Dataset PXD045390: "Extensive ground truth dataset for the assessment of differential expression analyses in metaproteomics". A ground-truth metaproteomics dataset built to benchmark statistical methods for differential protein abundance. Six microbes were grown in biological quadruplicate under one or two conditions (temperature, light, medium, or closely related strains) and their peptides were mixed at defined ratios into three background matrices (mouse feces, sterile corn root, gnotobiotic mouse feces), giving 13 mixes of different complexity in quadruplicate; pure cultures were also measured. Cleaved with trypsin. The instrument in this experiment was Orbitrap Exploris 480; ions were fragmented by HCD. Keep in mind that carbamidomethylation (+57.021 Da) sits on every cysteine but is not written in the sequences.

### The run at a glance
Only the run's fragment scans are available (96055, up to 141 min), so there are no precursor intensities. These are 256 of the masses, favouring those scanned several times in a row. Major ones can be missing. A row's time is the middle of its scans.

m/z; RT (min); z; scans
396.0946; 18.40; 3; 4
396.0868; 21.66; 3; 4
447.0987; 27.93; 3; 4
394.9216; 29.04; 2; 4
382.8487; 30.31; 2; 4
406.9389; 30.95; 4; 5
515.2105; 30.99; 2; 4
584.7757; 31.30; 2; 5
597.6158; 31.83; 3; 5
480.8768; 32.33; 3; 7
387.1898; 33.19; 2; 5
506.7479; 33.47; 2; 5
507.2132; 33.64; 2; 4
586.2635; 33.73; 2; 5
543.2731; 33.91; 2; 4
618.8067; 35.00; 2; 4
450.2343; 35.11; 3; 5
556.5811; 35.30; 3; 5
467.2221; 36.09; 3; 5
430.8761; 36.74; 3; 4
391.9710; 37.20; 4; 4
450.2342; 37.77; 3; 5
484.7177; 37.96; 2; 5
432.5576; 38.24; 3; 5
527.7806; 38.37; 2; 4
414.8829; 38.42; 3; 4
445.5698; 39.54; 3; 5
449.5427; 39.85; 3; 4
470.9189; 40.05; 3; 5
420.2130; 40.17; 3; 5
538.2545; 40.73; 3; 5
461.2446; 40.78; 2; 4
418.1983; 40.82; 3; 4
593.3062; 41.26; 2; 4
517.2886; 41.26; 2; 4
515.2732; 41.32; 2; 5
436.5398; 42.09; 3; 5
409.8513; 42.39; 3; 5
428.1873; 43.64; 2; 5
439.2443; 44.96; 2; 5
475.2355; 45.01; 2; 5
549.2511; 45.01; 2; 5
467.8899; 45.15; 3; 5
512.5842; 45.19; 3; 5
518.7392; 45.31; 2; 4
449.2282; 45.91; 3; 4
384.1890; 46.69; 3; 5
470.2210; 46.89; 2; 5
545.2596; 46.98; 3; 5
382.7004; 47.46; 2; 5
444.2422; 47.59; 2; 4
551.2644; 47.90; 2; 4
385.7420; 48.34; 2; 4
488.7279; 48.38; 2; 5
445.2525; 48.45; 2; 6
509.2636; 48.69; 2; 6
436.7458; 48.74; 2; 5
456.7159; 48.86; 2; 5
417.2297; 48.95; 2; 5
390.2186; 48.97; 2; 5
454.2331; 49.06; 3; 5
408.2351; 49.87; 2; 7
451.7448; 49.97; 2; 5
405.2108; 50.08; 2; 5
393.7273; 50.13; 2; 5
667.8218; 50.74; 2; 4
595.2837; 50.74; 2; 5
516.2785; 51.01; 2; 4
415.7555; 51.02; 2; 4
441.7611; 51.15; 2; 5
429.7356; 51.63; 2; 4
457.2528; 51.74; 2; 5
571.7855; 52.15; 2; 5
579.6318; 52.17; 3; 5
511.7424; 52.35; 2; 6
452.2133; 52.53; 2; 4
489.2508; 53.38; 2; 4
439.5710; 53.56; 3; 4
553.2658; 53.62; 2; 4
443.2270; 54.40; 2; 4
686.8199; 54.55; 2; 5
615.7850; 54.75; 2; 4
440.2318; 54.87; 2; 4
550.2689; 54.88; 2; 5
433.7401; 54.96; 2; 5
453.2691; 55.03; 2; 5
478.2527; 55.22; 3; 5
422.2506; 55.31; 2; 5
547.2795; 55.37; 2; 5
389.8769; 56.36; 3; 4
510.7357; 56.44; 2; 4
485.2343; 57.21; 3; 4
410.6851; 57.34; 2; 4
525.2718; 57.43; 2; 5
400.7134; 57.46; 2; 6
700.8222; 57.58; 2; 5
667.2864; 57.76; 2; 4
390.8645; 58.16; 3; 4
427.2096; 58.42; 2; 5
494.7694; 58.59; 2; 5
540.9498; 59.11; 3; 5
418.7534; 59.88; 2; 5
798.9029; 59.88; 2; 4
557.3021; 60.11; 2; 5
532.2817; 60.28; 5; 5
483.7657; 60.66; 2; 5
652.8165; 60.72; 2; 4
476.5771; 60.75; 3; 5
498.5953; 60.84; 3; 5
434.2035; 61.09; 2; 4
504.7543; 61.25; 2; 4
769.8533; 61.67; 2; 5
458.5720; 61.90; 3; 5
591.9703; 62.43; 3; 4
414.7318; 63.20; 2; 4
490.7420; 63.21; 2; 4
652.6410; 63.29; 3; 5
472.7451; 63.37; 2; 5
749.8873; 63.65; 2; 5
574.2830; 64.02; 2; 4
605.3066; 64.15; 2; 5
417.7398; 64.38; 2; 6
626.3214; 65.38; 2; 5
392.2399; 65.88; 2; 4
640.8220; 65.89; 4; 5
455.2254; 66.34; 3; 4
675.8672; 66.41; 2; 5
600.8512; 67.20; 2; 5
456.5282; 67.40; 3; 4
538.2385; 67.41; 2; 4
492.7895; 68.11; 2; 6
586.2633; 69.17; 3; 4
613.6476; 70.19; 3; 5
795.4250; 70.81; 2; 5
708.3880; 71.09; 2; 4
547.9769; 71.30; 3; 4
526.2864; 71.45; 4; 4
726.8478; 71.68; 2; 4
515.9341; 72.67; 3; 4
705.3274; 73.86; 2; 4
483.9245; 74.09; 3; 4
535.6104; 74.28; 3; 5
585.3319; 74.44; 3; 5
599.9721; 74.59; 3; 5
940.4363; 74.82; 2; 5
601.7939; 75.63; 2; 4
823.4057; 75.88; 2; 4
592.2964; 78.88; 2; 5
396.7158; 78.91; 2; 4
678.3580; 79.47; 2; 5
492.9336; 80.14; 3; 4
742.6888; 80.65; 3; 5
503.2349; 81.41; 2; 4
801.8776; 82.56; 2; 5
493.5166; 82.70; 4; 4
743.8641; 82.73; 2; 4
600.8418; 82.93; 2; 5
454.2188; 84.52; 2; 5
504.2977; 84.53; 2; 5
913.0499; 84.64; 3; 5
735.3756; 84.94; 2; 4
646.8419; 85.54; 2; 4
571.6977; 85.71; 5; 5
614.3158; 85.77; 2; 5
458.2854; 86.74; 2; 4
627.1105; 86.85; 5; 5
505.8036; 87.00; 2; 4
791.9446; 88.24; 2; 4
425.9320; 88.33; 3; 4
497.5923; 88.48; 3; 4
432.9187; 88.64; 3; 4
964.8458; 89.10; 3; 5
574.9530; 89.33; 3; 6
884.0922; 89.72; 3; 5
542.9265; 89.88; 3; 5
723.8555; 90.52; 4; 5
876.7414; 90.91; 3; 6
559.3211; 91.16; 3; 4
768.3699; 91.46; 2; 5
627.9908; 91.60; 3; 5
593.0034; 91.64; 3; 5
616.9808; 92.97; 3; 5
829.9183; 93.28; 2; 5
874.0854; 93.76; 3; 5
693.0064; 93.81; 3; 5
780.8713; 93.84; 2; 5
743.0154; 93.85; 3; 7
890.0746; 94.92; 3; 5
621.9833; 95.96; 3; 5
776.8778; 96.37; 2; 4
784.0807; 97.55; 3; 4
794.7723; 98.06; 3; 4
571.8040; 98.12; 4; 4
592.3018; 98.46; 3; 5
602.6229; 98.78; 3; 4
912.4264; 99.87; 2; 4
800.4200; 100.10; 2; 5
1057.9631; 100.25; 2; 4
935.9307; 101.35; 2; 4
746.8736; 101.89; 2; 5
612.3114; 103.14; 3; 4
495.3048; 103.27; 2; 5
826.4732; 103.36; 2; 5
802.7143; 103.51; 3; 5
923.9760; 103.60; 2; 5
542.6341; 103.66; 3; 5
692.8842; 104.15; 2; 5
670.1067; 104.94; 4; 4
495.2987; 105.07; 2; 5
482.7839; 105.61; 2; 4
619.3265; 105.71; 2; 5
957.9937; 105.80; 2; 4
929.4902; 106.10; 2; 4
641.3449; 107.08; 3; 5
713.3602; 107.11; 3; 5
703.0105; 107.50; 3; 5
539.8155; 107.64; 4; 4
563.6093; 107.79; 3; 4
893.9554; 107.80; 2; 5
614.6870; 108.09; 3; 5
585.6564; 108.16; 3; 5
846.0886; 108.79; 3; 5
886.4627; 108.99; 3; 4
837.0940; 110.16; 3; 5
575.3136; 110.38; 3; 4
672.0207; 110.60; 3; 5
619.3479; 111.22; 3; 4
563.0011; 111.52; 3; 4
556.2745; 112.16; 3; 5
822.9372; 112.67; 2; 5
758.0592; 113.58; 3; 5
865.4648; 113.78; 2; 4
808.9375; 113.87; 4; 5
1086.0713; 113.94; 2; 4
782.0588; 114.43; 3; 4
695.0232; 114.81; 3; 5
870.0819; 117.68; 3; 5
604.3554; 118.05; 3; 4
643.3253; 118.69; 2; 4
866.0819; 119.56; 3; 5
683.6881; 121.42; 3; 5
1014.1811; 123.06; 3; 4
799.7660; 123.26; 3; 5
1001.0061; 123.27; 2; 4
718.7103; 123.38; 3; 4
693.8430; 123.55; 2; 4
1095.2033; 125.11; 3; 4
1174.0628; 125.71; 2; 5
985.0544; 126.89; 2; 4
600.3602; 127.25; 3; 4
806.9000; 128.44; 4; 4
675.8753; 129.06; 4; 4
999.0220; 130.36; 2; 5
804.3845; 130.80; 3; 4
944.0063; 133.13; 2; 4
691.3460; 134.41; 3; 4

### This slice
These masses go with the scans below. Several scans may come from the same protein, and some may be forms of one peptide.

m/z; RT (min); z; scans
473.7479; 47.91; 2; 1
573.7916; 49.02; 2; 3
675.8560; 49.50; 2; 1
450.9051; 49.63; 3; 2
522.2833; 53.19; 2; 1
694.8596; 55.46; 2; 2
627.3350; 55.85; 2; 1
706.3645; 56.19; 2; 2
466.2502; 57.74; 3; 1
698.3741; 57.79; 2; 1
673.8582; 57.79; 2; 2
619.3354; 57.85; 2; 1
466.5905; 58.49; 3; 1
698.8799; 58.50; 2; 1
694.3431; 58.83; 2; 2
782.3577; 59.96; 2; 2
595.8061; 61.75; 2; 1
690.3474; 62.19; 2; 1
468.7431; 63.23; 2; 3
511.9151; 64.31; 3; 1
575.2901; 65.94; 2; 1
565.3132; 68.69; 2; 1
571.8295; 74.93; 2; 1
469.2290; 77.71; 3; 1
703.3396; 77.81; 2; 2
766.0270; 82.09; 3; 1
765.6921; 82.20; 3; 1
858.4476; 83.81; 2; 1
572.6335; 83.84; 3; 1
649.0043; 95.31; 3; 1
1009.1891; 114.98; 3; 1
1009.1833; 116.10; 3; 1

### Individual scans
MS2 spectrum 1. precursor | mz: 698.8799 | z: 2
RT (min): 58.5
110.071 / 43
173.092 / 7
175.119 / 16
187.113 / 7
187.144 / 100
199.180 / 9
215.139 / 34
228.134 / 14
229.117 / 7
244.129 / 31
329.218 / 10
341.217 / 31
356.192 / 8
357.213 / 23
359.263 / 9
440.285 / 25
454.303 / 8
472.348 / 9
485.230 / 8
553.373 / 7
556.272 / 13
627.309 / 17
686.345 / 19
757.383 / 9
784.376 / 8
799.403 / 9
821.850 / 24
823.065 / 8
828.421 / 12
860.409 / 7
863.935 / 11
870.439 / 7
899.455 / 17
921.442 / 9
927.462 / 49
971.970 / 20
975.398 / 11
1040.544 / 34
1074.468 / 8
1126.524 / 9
Sequence: TAAIIGAVTATHDR
Confidence: 99%
From: Transmembrane protein (RL2654, Q1MFY1, Rhizobium johnstonii)
Fragment ions:
927.46 y9
110.07 H immonium
1040.54 y10
244.13 b3
341.22 int IGAV
357.21 b4
175.12 y1
228.13 int GAV
329.22 a4
799.40 y7
870.44 y8
173.09 b2
Looks chimeric with: RGDESSLDDVHAGSTDHLAAAPVGEER, 4+, precursor 698.58. Ions: y6 686.35, y7 757.38, y8 828.42, y9 899.46, b9 975.40, b10 1074.47

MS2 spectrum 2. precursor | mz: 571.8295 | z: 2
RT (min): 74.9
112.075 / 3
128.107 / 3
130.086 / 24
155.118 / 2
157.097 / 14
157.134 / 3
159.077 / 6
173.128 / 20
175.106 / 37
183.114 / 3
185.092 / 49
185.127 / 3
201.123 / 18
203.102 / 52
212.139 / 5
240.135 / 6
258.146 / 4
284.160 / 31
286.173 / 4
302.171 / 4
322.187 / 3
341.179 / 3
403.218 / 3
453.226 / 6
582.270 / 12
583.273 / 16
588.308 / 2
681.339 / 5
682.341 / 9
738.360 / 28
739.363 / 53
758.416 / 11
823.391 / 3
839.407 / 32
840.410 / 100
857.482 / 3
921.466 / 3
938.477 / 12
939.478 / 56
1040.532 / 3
Sequence: ALTVGLEAVNR
Confidence: 90%
From: Transmembrane protein (RL2654, Q1MFY1, Rhizobium johnstonii)
Fragment ions:
758.42 y7
286.17 b3
157.13 a2
185.13 b2
857.48 y8
588.31 y5

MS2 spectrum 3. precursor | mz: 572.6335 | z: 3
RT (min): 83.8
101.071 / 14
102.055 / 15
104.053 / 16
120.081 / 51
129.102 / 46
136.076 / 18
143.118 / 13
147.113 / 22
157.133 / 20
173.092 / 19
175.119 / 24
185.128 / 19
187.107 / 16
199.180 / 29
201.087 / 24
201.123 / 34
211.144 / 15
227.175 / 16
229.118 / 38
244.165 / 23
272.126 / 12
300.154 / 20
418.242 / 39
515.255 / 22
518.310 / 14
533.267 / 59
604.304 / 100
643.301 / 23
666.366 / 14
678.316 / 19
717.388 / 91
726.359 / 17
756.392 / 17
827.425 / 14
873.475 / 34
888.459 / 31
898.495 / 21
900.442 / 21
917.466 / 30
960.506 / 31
Sequence: VEAASGQLSGVLADGVSR
Confidence: 99%
From: Transmembrane protein (RL2654, Q1MFY1, Rhizobium johnstonii)
Fragment ions:
604.30 y6
717.39 y7
533.27 y5
418.24 y4
229.12 b2
201.12 a2
873.48 y9
960.51 y10
201.09 int EA
175.12 y1
643.30 b7
515.26 b6
900.44 b10
157.13 int LA-CO
300.15 b3
173.09 int EA-CO
185.13 int LA
756.39 b8
187.11 int VS
102.06 E immonium
101.07 Q immonium
272.13 int EAA

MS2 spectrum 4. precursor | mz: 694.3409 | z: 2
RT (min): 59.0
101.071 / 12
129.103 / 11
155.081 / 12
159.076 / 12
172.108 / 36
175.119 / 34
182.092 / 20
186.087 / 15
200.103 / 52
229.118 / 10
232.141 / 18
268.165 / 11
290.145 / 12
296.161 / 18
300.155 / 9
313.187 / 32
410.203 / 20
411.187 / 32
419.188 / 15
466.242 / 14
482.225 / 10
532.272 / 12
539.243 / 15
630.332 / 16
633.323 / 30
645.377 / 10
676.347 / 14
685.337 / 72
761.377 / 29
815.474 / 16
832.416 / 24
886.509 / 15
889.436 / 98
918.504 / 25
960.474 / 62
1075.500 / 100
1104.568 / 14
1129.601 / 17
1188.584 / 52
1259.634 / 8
Sequence: QAIDAGAQTLEDR
Confidence: 99%
From: Transmembrane protein (RL2654, Q1MFY1, Rhizobium johnstonii)
Fragment ions:
1075.50 y10
889.44 y8
685.34 p-H2O²⁺
960.47 y9
1188.58 y11
200.10 b2
172.11 a2
175.12 y1
411.19 b4-NH3
313.19 b3
633.32 y5
761.38 y6
832.42 y7
182.09 b2-H2O
410.20 b4-H2O
296.16 b3-NH3
419.19 y3
539.24 b6-NH3
532.27 y4
290.15 y2
101.07 a1
482.23 b5-NH3
229.12 int ID
300.16 int AID

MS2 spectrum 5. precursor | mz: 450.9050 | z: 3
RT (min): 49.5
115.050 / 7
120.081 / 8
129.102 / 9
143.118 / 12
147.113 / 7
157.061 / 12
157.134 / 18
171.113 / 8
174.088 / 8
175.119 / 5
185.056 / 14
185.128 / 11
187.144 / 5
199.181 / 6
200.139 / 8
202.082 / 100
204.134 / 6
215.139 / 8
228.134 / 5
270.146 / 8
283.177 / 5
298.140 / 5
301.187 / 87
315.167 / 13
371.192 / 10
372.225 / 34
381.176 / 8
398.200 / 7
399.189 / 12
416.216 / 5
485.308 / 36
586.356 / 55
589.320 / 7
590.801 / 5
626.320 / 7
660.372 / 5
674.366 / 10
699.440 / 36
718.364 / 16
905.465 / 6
Sequence: VAGAFSDKTDAIR
Confidence: 90%
From: Transmembrane protein (RL2654, Q1MFY1, Rhizobium johnstonii)
Fragment ions:
143.12 a2
120.08 F immonium
200.14 a3
171.11 b2
626.32 y12²⁺
905.47 y8
175.12 y1
228.13 b3
590.80 y11²⁺
Looks chimeric with: SNLTIAPGK, 2+, precursor 450.76. Ions: y1 147.11, b2 202.08, y2 204.13, y3 301.19, b3 315.17, y4 372.23, b4 416.22, y5 485.31, y6 586.36, y7 699.44

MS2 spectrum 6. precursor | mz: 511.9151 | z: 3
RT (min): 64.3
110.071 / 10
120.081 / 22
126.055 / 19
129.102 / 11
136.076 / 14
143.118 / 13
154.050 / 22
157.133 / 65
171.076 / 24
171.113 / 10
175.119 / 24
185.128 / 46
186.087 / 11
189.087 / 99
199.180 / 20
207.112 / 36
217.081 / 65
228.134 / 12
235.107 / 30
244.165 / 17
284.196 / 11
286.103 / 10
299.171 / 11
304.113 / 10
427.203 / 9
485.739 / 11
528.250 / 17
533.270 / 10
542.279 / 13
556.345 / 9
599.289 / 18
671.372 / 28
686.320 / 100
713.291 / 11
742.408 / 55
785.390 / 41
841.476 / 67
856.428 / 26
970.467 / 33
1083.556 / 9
Sequence: SESFLNAVSATHDR
Confidence: 99%
From: Transmembrane protein (RL2654, Q1MFY1, Rhizobium johnstonii)
Fragment ions:
686.32 y6
189.09 a2
217.08 b2
785.39 y7
207.11 int SF-CO
970.47 y9
235.11 int SF
856.43 y8
175.12 y1
120.08 F immonium
599.29 y5
528.25 y4
542.28 y10²⁺
143.12 int AV-CO
228.13 int LN
299.17 int LNA
485.74 y9²⁺
186.09 int NA
171.11 int AV
533.27 y10-H2O²⁺
110.07 H immonium
304.11 b3
286.10 b3-H2O
1083.56 y10
427.20 y3

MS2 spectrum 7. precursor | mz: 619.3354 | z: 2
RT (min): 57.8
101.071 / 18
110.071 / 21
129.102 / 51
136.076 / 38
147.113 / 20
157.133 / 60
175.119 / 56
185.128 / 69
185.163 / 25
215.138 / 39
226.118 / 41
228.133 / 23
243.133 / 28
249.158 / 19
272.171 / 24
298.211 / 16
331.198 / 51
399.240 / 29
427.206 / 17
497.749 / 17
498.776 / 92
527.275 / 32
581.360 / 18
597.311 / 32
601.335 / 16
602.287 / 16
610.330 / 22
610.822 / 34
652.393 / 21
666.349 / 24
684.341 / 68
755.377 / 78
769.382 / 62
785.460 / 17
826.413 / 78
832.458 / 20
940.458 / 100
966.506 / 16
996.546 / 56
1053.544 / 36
Sequence: ALLNAASGIHDR
Confidence: 99%
From: Transmembrane protein (RL2654, Q1MFY1, Rhizobium johnstonii)
Fragment ions:
940.46 y9
826.41 y8
755.38 y7
185.13 b2
684.34 y6
157.13 a2
175.12 y1
1053.54 y10
610.82 p-NH3²⁺
527.28 y10²⁺
597.31 y5
228.13 int LN
610.33 p-H2O²⁺
110.07 H immonium
427.21 y3
298.21 b3

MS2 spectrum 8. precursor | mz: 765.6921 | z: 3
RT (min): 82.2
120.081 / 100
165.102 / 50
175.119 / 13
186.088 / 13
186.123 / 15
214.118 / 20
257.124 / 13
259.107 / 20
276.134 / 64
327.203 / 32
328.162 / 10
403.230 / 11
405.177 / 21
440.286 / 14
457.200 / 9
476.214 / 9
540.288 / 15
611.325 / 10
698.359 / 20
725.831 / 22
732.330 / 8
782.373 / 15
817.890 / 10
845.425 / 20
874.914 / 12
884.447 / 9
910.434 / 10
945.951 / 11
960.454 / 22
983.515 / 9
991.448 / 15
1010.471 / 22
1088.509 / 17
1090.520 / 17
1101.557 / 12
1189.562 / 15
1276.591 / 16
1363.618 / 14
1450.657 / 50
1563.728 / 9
Sequence: FQEAANAISSSTQDFSAHLDR
Confidence: 99%
From: Transmembrane protein (RL2654, Q1MFY1, Rhizobium johnstonii)
Fragment ions:
120.08 F immonium
276.13 b2
960.45 y8
1010.47 y19²⁺
725.83 y13²⁺
405.18 b3
259.11 b2-NH3
698.36 y6
1088.51 y9
1276.59 y11
540.29 y4
1189.56 y10
782.37 y14²⁺
1363.62 y12
175.12 y1
186.09 int AN
257.12 int AAN
874.91 y16²⁺
945.95 y18²⁺
403.23 y3
910.43 y17²⁺
328.16 int AANA
611.33 y5
817.89 y15²⁺
476.21 b4
1563.73 y14
732.33 b7

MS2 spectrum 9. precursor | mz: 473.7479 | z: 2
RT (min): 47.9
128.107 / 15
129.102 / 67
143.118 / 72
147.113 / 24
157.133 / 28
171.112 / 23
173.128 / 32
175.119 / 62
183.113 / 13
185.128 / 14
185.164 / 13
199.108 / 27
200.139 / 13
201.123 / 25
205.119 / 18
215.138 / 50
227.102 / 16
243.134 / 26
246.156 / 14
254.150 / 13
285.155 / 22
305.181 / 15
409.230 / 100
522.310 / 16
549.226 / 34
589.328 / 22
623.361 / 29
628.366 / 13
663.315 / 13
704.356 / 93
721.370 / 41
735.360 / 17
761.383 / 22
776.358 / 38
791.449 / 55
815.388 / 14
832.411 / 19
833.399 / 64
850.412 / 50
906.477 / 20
Sequence: IEDTLEAR
Confidence: 99%
From: Transmembrane protein (RL2654, Q1MFY1, Rhizobium johnstonii)
Fragment ions:
704.36 y6
833.40 y7
175.12 y1
215.14 a2
243.13 b2
589.33 y5
815.39 y7-H2O
246.16 y2
Looks chimeric with: VTAIKDPATLPHR, 3+, precursor 473.61. Ions: b2 201.12, y3 409.23, y4 522.31, y5 623.36, b6 628.37, y7 791.45, y8 906.48

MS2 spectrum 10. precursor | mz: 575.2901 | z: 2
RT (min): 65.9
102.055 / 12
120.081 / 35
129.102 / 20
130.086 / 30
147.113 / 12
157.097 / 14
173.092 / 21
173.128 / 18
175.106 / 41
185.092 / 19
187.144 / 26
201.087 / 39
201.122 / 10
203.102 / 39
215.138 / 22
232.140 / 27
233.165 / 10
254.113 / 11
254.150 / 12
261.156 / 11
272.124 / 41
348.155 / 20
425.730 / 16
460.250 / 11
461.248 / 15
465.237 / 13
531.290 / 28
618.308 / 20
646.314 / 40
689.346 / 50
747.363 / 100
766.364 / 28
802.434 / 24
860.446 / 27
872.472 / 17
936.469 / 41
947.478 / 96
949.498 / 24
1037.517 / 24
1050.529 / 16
Sequence: TTSLTDAIDGR
Confidence: 99%
From: Transmembrane protein (RL2654, Q1MFY1, Rhizobium johnstonii)
Fragment ions:
747.36 y7
947.48 y9
175.11 a2
272.12 b3-H2O
646.31 y6
203.10 b2
531.29 y5
232.14 y2
860.45 y8
187.14 int LT-CO
215.14 int LT
185.09 b2-H2O
173.13 int SL-CO
465.24 y9-H2O²⁺
460.25 y4
201.12 int SL

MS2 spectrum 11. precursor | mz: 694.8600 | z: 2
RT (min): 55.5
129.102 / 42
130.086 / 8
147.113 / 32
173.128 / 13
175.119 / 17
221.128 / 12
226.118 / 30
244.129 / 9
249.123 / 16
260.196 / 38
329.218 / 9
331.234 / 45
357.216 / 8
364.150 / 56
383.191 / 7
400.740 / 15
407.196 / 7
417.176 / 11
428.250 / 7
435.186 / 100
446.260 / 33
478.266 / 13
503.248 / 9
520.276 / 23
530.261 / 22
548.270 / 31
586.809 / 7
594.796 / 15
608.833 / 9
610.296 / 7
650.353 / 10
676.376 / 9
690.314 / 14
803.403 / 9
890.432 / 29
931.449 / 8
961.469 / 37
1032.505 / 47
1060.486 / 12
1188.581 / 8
Sequence: ATAIAASLNEGQSR
Confidence: 99%
From: Transmembrane protein (RL2654, Q1MFY1, Rhizobium johnstonii)
Fragment ions:
1032.51 y10
961.47 y9
226.12 b3-H2O
890.43 y8
175.12 y1
690.31 y6
803.40 y7
244.13 b3
329.22 a4
357.22 b4
428.25 b5

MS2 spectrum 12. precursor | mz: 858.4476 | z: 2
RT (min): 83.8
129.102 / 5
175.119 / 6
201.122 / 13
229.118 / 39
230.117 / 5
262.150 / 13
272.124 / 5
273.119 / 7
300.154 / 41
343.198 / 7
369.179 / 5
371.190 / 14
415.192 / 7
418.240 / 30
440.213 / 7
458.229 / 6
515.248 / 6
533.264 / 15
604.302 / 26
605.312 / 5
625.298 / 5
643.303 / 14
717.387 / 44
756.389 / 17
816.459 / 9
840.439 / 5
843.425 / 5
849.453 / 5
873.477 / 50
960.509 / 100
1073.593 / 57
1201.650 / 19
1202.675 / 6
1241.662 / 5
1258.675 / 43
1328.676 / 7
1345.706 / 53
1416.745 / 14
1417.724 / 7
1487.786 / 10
Same neutral mass as scan 3, at another charge and at about the same time. The peaks in common include that scan's b8, y1, y4, y5, y6, y7, y9 and y10.
Sequence: VEAASGQLSGVLADGVSR
Confidence: 99%
From: Transmembrane protein (RL2654, Q1MFY1, Rhizobium johnstonii)
Fragment ions:
960.51 y10
1073.59 y11
1345.71 y14
873.48 y9
717.39 y7
1258.68 y13
300.15 b3
229.12 b2
418.24 y4
604.30 y6
1201.65 y12
756.39 b8
533.26 y5
371.19 b4
1416.75 y15
643.30 b7
262.15 y2
201.12 a2
1487.79 y16
816.46 y8
343.20 a4
1328.68 y14-NH3
440.21 b5-H2O
273.12 int SGQ
515.25 b6
458.23 b5
175.12 y1
849.45 p-H2O²⁺
272.12 int EAA
625.30 b7-H2O
1241.66 y13-NH3
843.43 b9

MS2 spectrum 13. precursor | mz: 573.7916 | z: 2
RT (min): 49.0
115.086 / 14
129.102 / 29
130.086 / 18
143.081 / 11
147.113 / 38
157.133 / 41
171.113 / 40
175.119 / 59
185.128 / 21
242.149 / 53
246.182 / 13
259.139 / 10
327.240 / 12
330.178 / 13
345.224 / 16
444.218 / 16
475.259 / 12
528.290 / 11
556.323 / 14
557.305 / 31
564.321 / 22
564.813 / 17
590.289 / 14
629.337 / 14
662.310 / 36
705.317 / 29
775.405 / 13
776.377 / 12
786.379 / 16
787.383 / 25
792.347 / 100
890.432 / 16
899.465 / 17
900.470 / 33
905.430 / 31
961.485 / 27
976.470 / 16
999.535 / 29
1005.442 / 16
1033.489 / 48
Sequence: IGALSDDATQR
Confidence: 99%
From: Transmembrane protein (RL2654, Q1MFY1, Rhizobium johnstonii)
Fragment ions:
792.35 y7
175.12 y1
242.15 b3
1033.49 y10
157.13 int AL-CO
171.11 b2
905.43 y8
705.32 y6
185.13 int AL
444.22 y8-H2O²⁺
976.47 y9
590.29 y5
475.26 y4

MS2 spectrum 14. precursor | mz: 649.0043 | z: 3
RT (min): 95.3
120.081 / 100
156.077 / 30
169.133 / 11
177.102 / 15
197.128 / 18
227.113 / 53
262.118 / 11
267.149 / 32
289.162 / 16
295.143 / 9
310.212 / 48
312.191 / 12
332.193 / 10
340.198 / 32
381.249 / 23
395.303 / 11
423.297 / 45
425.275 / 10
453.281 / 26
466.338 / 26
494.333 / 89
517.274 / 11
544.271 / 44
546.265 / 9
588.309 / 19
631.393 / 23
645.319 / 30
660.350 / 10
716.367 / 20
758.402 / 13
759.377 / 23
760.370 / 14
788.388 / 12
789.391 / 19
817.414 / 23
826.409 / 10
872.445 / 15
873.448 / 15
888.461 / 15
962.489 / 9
Sequence: ISATLEGSAANLTQAIDNR
Confidence: 90%
From: Transmembrane protein (RL2654, Q1MFY1, Rhizobium johnstonii)
Fragment ions:
817.41 y7
716.37 y6
588.31 y5
289.16 y2
517.27 y4
Looks chimeric with: FFNQDKGFGFITPDGGAK, 3+, precursor 649.32. Ions: b2 295.14, y4 332.19, y6 544.27, y7 645.32, y8 758.40, y10 962.49

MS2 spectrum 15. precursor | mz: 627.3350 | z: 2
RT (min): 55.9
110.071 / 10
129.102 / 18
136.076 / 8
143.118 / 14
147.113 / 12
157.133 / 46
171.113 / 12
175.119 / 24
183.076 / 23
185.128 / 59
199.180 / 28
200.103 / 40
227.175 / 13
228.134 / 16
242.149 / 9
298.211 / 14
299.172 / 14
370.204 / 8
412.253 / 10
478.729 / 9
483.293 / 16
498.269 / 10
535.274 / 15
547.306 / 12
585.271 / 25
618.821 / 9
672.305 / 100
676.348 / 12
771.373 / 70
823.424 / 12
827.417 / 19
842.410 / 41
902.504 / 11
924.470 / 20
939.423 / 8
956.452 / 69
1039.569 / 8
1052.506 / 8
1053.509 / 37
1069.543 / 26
Sequence: ALLNAVSGTHDR
Confidence: 50%
Also possible: AIINAVSGTHDR (prob. 50%)
From: Transmembrane protein (RL2654, Q1MFY1, Rhizobium johnstonii)
Fragment ions, assuming the first:
672.31 y6
771.37 y7
956.45 y9
185.13 b2
157.13 a2
842.41 y8
199.18 int LL-CO
1069.54 y10
585.27 y5
175.12 y1
228.13 int LN
483.29 b5
535.27 y10²⁺
298.21 b3
299.17 int LNA
143.12 int AV-CO
227.18 int LL
171.11 int AV
412.25 b4
110.07 H immonium
618.82 p-NH3²⁺
478.73 y9²⁺
939.42 y9-NH3
1052.51 y10-NH3

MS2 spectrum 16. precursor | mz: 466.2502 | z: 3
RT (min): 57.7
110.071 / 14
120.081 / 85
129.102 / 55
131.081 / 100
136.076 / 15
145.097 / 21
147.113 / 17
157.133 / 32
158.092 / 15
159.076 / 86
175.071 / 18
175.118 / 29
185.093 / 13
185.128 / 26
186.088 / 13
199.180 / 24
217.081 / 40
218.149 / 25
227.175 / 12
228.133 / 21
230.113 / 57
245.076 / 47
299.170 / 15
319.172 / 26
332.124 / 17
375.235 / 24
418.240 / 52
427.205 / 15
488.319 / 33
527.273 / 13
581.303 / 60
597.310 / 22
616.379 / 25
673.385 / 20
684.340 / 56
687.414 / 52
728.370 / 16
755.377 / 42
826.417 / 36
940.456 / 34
Sequence: SAALLNAASGIHDR picked at isotope +1
Confidence: 99%
From: Transmembrane protein (RL2654, Q1MFY1, Rhizobium johnstonii)
Fragment ions:
131.08 a2
159.08 b2
230.11 b3
684.34 y6
755.38 y7
826.42 y8
940.46 y9
175.12 y1
597.31 y5
299.17 int LNA
427.21 y3
158.09 y1-NH3
110.07 H immonium
527.27 y10²⁺

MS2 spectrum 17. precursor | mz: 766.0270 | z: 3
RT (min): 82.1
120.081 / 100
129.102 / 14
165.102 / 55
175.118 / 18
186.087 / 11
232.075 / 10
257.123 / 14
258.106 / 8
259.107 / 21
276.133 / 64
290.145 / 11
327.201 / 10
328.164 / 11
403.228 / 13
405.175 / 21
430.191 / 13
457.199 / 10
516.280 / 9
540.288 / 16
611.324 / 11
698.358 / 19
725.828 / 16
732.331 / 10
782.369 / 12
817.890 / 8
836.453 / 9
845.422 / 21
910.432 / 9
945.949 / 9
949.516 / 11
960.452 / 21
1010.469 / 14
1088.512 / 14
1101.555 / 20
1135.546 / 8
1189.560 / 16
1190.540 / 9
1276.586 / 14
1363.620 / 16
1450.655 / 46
Sequence: FQEAANAISSSTQDFSAHLDR picked at isotope +1
Confidence: 99%
From: Transmembrane protein (RL2654, Q1MFY1, Rhizobium johnstonii)
Fragment ions:
120.08 F immonium
276.13 b2
1450.66 b14
845.42 b8
960.45 y8
259.11 b2-NH3
405.18 b3
698.36 y6
175.12 y1
1189.56 y10
540.29 y4
1363.62 y12
725.83 y13²⁺
1276.59 y11
1010.47 y19²⁺
1088.51 y9
257.12 int AAN
403.23 y3
782.37 y14²⁺
186.09 int AN
611.32 y5
290.15 y2
328.16 int AANA
732.33 b7
1190.54 b12-NH3
945.95 y18²⁺
910.43 y17²⁺
817.89 y15²⁺
258.11 int QE

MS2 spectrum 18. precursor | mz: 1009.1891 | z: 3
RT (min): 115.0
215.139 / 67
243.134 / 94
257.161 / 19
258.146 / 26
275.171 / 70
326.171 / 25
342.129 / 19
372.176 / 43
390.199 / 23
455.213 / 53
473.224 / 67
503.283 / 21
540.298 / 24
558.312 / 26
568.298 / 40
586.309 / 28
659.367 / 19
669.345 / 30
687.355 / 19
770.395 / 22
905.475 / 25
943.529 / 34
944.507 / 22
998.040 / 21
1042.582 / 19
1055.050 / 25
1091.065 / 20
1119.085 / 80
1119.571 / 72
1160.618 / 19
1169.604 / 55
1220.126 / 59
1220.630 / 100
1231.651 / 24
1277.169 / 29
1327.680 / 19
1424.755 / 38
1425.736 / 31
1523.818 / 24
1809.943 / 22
Sequence: LEETLTTGADAITNAVSGTHVGLNGVLDQK picked at isotope +1
Confidence: 99%
From: Transmembrane protein (RL2654, Q1MFY1, Rhizobium johnstonii)
Fragment ions:
1220.63 y25²⁺ 13C
243.13 b2
1119.09 y23²⁺
275.17 y2
473.22 b4
215.14 a2
1220.13 y25²⁺
1169.60 y24²⁺
455.21 b4-H2O
372.18 b3
568.30 b5-H2O
1424.76 y14
943.53 y9
669.35 b6-H2O
586.31 b5
258.15 y2-NH3
558.31 a5
905.48 y18²⁺
1055.05 y21²⁺
1523.82 y15
390.20 y3
1809.94 y18
770.40 b7-H2O
503.28 y4
659.37 y6
1042.58 y10
257.16 y2-H2O
687.36 b6

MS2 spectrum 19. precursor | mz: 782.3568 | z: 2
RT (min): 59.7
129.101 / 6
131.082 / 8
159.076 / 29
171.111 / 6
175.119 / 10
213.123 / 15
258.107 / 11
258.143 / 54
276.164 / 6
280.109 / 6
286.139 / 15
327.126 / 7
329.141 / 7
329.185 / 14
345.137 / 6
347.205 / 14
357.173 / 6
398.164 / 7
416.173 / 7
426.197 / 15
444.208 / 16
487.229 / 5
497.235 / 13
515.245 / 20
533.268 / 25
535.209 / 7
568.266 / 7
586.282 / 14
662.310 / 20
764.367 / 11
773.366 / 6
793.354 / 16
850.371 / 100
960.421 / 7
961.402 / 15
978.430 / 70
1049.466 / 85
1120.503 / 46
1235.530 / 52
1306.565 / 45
Sequence: SAVADAAQGMEGEATR
Confidence: 99%
From: Transmembrane protein (RL2654, Q1MFY1, Rhizobium johnstonii)
Fragment ions:
850.37 y8
1049.47 y10
978.43 y9
258.14 b3
1235.53 y12
1120.50 y11
1306.57 y13
159.08 b2
533.27 y5
662.31 y6
515.25 b6
444.21 b5
793.35 y7
286.14 int VAD
426.20 b5-H2O
961.40 y9-NH3
347.21 y3
586.28 b7
329.19 b4
497.24 b6-H2O
258.11 int ADA
175.12 y1
131.08 a2
960.42 y9-H2O
568.27 b7-H2O
357.17 int AVAD
171.11 int AV
276.16 y2

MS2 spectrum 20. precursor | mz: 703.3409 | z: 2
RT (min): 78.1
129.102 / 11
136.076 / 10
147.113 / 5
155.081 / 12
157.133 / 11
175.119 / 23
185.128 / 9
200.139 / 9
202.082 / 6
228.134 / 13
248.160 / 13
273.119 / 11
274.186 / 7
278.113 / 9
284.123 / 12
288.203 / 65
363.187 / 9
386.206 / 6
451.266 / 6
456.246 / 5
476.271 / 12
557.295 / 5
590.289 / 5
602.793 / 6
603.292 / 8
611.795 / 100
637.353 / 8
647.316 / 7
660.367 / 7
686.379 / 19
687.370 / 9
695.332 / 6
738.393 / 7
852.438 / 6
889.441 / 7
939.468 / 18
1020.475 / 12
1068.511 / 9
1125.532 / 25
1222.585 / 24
Sequence: SNAIMEAVSGAEAR
Confidence: 90%
From: Transmembrane protein (RL2654, Q1MFY1, Rhizobium johnstonii)
Fragment ions:
175.12 y1
1020.48 y10
273.12 b3
889.44 y9
386.21 b4
202.08 b2
590.29 y6

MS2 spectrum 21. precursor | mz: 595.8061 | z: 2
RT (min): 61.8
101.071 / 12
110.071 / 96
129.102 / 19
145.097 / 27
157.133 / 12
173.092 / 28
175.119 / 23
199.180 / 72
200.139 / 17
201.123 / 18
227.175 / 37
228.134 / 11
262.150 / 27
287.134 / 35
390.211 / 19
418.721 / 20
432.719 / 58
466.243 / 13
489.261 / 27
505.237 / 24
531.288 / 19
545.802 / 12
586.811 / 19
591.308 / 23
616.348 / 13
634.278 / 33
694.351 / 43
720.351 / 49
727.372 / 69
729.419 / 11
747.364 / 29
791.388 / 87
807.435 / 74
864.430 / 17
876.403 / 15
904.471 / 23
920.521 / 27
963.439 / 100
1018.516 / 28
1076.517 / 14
Sequence: TANLAETLDSR
Confidence: 99%
From: Transmembrane protein (RL2654, Q1MFY1, Rhizobium johnstonii)
Fragment ions:
791.39 y7
720.35 y6
287.13 b3
1018.52 y9
173.09 b2
262.15 y2
145.10 a2
175.12 y1
904.47 y8
591.31 y5
Looks chimeric with: LREEAQHLLVEYQR, 3+, precursor 595.32. Ions: y3 466.24, y5 694.35, b6 727.37, y6 807.44, b7 864.43, y7 920.52

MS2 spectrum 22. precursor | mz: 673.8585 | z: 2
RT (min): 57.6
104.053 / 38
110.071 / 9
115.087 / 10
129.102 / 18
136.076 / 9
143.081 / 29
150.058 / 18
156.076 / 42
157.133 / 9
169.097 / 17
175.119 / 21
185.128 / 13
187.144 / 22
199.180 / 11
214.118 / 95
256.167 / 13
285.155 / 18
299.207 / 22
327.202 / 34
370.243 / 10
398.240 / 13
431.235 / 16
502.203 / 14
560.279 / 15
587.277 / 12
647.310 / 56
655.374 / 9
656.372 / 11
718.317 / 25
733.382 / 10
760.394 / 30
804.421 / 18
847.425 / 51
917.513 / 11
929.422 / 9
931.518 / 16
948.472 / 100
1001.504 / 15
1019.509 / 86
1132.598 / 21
Sequence: AAALATSLSEGQAR picked at isotope +1
Confidence: 99%
From: Transmembrane protein (RL2654, Q1MFY1, Rhizobium johnstonii)
Fragment ions:
948.47 y9
214.12 b3
1019.51 y10
647.31 y6
847.43 y8
327.20 b4
760.39 y7
143.08 b2
299.21 a4
1132.60 y11
175.12 y1
431.24 y4
1001.50 y10-H2O
560.28 y5
185.13 int AL
398.24 b5
256.17 int AAL
115.09 a2
370.24 a5
157.13 int AL-CO

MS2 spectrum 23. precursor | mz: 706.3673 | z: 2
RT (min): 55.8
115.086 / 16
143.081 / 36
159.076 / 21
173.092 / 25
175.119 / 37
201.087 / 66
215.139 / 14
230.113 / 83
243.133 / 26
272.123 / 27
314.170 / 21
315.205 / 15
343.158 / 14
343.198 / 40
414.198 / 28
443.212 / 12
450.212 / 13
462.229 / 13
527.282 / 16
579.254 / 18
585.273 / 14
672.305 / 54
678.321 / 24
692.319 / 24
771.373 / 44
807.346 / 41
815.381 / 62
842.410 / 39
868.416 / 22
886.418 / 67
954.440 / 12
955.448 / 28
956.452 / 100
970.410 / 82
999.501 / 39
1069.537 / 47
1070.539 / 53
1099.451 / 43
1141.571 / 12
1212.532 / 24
Sequence: SAALLNAVSGTHDR
Confidence: 99%
From: Transmembrane protein (RL2654, Q1MFY1, Rhizobium johnstonii)
Fragment ions:
956.45 y9
230.11 b3
672.31 y6
1069.54 y10
771.37 y7
343.20 b4
842.41 y8
175.12 y1
159.08 b2
315.21 a4
585.27 y5
Looks chimeric with: AAEAALAHVESGMR, 2+, precursor 706.85. Ions: b2 143.08, b3 272.12, b4 343.16, b5 414.20, y4 450.21, b6 527.28, y5 579.25, y6 678.32, y7 815.38, y8 886.42, y9 999.50, y10 1070.54, y11 1141.57

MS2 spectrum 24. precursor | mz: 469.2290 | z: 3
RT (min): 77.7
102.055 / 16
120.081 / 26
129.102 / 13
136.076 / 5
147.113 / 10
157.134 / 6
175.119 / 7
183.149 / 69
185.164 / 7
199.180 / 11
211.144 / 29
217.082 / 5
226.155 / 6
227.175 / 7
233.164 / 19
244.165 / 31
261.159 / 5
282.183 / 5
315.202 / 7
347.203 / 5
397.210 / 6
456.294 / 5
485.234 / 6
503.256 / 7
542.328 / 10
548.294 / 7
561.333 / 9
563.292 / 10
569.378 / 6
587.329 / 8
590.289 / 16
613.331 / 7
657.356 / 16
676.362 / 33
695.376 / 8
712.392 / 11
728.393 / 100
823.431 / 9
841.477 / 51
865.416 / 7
Sequence: SNAIMEAVSGAEAR
Confidence: 60%
From: Transmembrane protein (RL2654, Q1MFY1, Rhizobium johnstonii), if the peptide is right
Fragment ions:
102.06 E immonium
590.29 y6
175.12 y1
503.26 y5

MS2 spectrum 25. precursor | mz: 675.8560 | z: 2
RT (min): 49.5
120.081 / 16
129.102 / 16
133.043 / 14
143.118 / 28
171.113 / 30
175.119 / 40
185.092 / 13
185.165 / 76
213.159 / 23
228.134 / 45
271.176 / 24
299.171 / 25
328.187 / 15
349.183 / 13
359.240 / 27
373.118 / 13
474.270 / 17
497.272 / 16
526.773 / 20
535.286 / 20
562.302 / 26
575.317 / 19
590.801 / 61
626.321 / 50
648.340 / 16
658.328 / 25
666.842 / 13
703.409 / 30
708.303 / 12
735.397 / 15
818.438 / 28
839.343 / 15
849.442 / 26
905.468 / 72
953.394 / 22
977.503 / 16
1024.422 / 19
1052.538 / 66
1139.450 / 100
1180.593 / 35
Same neutral mass as scan 5, at another charge and at about the same time. The peaks in common include that scan's b2, b3, y1, y8, y11²⁺ and y12²⁺.
Sequence: VAGAFSDKTDAIR
Confidence: 99%
From: Transmembrane protein (RL2654, Q1MFY1, Rhizobium johnstonii)
Fragment ions:
905.47 y8
1052.54 y9
590.80 y11²⁺
626.32 y12²⁺
228.13 b3
175.12 y1
1180.59 y11
703.41 y6
171.11 b2
143.12 a2
818.44 y7
359.24 y3
299.17 b4
271.18 y2-NH3
526.77 y9²⁺
575.32 y5
474.27 y4
120.08 F immonium
666.84 p-H2O²⁺
Looks chimeric with: LVDANMEEESSK, 2+, precursor 676.30. Ions: b2 213.16, b3 328.19, y6 708.30, y7 839.34, y8 953.39, y9 1024.42, y10 1139.45

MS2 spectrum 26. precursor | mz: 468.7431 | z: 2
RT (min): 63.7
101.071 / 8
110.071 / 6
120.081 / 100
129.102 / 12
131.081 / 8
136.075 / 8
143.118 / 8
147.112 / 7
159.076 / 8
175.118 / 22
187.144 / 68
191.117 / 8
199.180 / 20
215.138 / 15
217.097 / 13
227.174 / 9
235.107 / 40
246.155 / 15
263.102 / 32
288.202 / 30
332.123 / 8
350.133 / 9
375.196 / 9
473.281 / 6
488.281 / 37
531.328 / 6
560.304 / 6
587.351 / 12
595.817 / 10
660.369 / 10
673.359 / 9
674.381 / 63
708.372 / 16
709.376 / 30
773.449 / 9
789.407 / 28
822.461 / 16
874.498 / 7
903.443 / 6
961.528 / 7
Sequence: FDSVLEAR
Confidence: 99%
From: Transmembrane protein (RL2654, Q1MFY1, Rhizobium johnstonii)
Fragment ions:
120.08 F immonium
674.38 y6
235.11 a2
488.28 y4
263.10 b2
789.41 y7
175.12 y1
246.16 y2
587.35 y5
350.13 b3
375.20 y3
332.12 b3-H2O
Looks chimeric with: TLASASTLEKDLR, 3+, precursor 468.93. Ions: b2 215.14, y2 288.20, y5 660.37, y6 773.45, y7 874.50, y8 961.53

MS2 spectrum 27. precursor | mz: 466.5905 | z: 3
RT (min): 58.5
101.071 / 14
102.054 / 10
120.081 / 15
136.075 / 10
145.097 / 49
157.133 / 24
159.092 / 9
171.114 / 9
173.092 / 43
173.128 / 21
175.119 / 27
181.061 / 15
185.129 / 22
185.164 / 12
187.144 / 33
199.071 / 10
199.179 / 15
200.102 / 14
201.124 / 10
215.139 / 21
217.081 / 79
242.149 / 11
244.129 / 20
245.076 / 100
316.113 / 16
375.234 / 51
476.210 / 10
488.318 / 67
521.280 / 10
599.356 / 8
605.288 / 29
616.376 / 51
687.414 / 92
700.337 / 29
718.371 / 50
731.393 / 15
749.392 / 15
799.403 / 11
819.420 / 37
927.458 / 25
Sequence: TAAIIGAVTATHDR picked at isotope +1
Confidence: 90%
From: Transmembrane protein (RL2654, Q1MFY1, Rhizobium johnstonii)
Fragment ions:
145.10 a2
173.09 b2
700.34 y6
175.12 y1
927.46 y9
244.13 b3
799.40 y7

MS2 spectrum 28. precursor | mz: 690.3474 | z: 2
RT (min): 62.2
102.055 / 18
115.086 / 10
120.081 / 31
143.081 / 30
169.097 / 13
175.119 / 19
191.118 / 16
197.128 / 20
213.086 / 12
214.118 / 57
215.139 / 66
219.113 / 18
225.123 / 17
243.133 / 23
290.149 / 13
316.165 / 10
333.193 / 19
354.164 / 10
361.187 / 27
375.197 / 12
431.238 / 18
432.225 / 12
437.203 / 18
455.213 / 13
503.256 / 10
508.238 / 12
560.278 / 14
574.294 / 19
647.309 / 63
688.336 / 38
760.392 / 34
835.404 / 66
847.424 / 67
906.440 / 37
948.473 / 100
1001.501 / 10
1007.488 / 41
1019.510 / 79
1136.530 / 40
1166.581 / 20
Sequence: AAAFATSLSEGQAR
Confidence: 99%
From: Transmembrane protein (RL2654, Q1MFY1, Rhizobium johnstonii)
Fragment ions:
948.47 y9
1019.51 y10
847.42 y8
647.31 y6
214.12 b3
760.39 y7
120.08 F immonium
143.08 b2
361.19 b4
1166.58 y11
175.12 y1
333.19 a4
431.24 y4
102.06 E immonium
219.11 int AF
191.12 int AF-CO
560.28 y5
290.15 int AAF
432.23 b5
115.09 a2
1001.50 y10-H2O
Looks chimeric with: EIETAFNAQAER, 2+, precursor 689.83. Ions: b2 243.13, y3 375.20, y4 503.26, y5 574.29, y6 688.34, y7 835.40, y8 906.44, y9 1007.49, y10 1136.53

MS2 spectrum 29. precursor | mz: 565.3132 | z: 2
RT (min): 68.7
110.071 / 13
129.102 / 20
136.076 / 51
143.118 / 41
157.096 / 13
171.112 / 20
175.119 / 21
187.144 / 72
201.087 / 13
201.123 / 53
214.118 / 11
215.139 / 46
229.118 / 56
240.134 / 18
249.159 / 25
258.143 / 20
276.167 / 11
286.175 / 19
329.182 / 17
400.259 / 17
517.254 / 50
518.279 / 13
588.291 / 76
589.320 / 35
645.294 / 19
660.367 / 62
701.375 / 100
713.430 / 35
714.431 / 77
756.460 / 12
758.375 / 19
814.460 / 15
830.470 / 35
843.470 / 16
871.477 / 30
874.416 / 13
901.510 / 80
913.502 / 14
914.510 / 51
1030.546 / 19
Sequence: VEAGLAAIETR
Confidence: 99%
From: Transmembrane protein (RL2654, Q1MFY1, Rhizobium johnstonii)
Fragment ions:
901.51 y9
660.37 y6
229.12 b2
201.12 a2
830.47 y8
589.32 y5
175.12 y1
1030.55 y10
276.17 y2
Looks chimeric with: VGTGIIAGGPMR, 2+, precursor 564.81. Ions: b2 157.10, b3 258.14, y5 517.25, y6 588.29, y7 701.38, y8 814.46, y9 871.48

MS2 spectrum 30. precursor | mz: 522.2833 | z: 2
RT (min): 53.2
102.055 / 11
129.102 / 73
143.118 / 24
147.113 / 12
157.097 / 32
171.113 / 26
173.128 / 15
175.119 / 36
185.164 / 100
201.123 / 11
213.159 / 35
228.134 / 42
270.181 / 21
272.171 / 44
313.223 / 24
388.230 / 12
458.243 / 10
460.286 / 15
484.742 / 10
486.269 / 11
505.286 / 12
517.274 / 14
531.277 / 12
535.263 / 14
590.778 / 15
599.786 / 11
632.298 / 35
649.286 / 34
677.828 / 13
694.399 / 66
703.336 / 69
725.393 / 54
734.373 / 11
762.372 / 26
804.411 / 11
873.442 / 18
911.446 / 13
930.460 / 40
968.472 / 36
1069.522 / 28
Sequence: LGGLADEAAAR
Confidence: 90%
From: Transmembrane protein (RL2654, Q1MFY1, Rhizobium johnstonii)
Fragment ions:
703.34 y7
228.13 b3
930.46 y10
175.12 y1
632.30 y6
171.11 b2
143.12 a2
873.44 y9
517.27 y5
388.23 y4
102.06 E immonium
Looks chimeric with: IVGVETGGCPHTAIR, 3+, precursor 522.94. Ions: b2 213.16, b3 270.18, y4 460.29, y6 694.40, y8 911.45, y9 968.47, y10 1069.52

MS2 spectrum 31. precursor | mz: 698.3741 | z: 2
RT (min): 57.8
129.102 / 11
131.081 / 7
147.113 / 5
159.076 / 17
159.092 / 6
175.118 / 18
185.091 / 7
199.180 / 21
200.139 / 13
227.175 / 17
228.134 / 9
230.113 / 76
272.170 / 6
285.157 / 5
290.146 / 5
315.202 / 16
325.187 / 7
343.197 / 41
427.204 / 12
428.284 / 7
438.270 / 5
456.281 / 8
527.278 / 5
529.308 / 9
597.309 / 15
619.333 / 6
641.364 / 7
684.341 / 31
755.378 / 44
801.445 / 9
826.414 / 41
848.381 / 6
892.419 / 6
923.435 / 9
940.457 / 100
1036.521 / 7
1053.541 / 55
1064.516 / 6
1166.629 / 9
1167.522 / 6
Against scan 7, the neutral mass is about 158.08 Da heavier. Recurring here: scan 7's y3, y5, y6, y7, y8, y9, y10 and y10²⁺. Moved by the same mass: scan 7's b2 to 343.20 (b4 here), b3 to 456.28 (b5 here).
Sequence: SAALLNAASGIHDR
Confidence: 99%
From: Transmembrane protein (RL2654, Q1MFY1, Rhizobium johnstonii)
Fragment ions:
940.46 y9
230.11 b3
1053.54 y10
755.38 y7
343.20 b4
826.41 y8
684.34 y6
199.18 int LL-CO
175.12 y1
159.08 b2
227.18 int LL
315.20 a4
597.31 y5
200.14 int LN-CO
427.20 y3
923.44 y9-NH3
228.13 int LN
1166.63 y11
456.28 b5
428.28 a5
1036.52 y10-NH3
641.36 b7
325.19 b4-H2O
131.08 a2
619.33 y12²⁺
438.27 b5-H2O
290.15 y2
527.28 y10²⁺

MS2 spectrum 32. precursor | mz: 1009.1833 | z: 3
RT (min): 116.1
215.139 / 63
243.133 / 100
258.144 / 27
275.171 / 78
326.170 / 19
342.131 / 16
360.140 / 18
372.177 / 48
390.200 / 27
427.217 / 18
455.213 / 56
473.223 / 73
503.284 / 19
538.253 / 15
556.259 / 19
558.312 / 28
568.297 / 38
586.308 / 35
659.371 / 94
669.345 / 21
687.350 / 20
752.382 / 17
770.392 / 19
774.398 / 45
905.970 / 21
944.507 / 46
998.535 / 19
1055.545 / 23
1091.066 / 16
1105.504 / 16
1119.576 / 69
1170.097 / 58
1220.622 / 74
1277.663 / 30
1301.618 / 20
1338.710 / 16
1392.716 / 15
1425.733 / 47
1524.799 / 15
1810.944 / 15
Sequence: LEETLTTGADAITNAVSGTHVGLN[+0.9840]GVLDQK
Confidence: 99%
From: Transmembrane protein (RL2654, Q1MFY1, Rhizobium johnstonii)
Fragment ions:
243.13 b2
659.37 y6
275.17 y2
1220.62 y25²⁺
473.22 b4
1119.58 y23²⁺
215.14 a2
1170.10 y24²⁺
455.21 b4-H2O
372.18 b3
1425.73 y14
944.51 y9
774.40 y7
568.30 b5-H2O
586.31 b5
558.31 a5
390.20 y3
258.14 y2-NH3
1055.55 y21²⁺
669.35 b6-H2O
905.97 y18²⁺
687.35 b6
770.39 b7-H2O
503.28 y4
360.14 int EET
1338.71 y13
1091.07 y22²⁺
342.13 int EET-H2O
1524.80 y15
1810.94 y18

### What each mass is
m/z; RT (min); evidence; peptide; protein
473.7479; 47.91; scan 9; IEDTLEAR; Transmembrane protein (Q1MFY1)
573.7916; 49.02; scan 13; IGALSDDATQR; Transmembrane protein (Q1MFY1)
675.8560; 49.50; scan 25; VAGAFSDKTDAIR; Transmembrane protein (Q1MFY1)
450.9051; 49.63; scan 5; VAGAFSDKTDAIR; Transmembrane protein (Q1MFY1)
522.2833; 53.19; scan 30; LGGLADEAAAR; Transmembrane protein (Q1MFY1)
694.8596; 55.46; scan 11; ATAIAASLNEGQSR; Transmembrane protein (Q1MFY1)
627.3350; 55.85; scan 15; ALLNAVSGTHDR (I or L uncertain); Transmembrane protein (Q1MFY1)
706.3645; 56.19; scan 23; SAALLNAVSGTHDR; Transmembrane protein (Q1MFY1)
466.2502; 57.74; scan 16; SAALLNAASGIHDR picked at isotope +1; Transmembrane protein (Q1MFY1)
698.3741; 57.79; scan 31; SAALLNAASGIHDR; Transmembrane protein (Q1MFY1)
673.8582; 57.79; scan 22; AAALATSLSEGQAR picked at isotope +1; Transmembrane protein (Q1MFY1)
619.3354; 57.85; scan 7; ALLNAASGIHDR; Transmembrane protein (Q1MFY1)
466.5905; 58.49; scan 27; TAAIIGAVTATHDR picked at isotope +1; Transmembrane protein (Q1MFY1)
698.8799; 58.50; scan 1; TAAIIGAVTATHDR; Transmembrane protein (Q1MFY1)
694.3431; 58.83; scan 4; QAIDAGAQTLEDR; Transmembrane protein (Q1MFY1)
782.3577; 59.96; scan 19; SAVADAAQGMEGEATR; Transmembrane protein (Q1MFY1)
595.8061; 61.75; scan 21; TANLAETLDSR; Transmembrane protein (Q1MFY1)
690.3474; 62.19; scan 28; AAAFATSLSEGQAR; Transmembrane protein (Q1MFY1)
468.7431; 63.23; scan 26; FDSVLEAR; Transmembrane protein (Q1MFY1)
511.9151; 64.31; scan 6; SESFLNAVSATHDR; Transmembrane protein (Q1MFY1)
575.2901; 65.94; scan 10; TTSLTDAIDGR; Transmembrane protein (Q1MFY1)
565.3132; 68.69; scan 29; VEAGLAAIETR; Transmembrane protein (Q1MFY1)
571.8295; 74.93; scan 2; ALTVGLEAVNR; Transmembrane protein (Q1MFY1)
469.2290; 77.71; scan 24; SNAIMEAVSGAEAR (uncertain); Transmembrane protein (Q1MFY1), if the peptide is right
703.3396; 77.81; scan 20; SNAIMEAVSGAEAR; Transmembrane protein (Q1MFY1)
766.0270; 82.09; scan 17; FQEAANAISSSTQDFSAHLDR picked at isotope +1; Transmembrane protein (Q1MFY1)
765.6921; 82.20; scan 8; FQEAANAISSSTQDFSAHLDR; Transmembrane protein (Q1MFY1)
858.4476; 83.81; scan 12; VEAASGQLSGVLADGVSR; Transmembrane protein (Q1MFY1)
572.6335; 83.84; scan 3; VEAASGQLSGVLADGVSR; Transmembrane protein (Q1MFY1)
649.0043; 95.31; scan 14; ISATLEGSAANLTQAIDNR; Transmembrane protein (Q1MFY1)
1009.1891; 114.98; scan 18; LEETLTTGADAITNAVSGTHVGLNGVLDQK picked at isotope +1; Transmembrane protein (Q1MFY1)
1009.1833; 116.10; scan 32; LEETLTTGADAITNAVSGTHVGLN[+0.9840]GVLDQK; Transmembrane protein (Q1MFY1)

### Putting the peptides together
- Scans 1, 2, 3, 4, 5, 6, 7, 8, 9, 10, 11, 12, 13, 14, 15, 16, 17, 18, 19, 20, 21, 22, 23, 25, 26, 27, 28, 29, 30, 31 and 32: 25 peptides of Transmembrane protein (RL2654, Q1MFY1, Rhizobium johnstonii). These scans cover residues 869-882, 891-904, 913-926, 993-1000, 1023-1036, 1045-1058, 1081-1124, 1133-1146, 1169-1203, 1257-1267, 1336-1348, 1360-1380, 1396-1406, 1418-1487, 1512-1522 and 1537-1552 of its 2375 residues. Scan 24 may belong here too.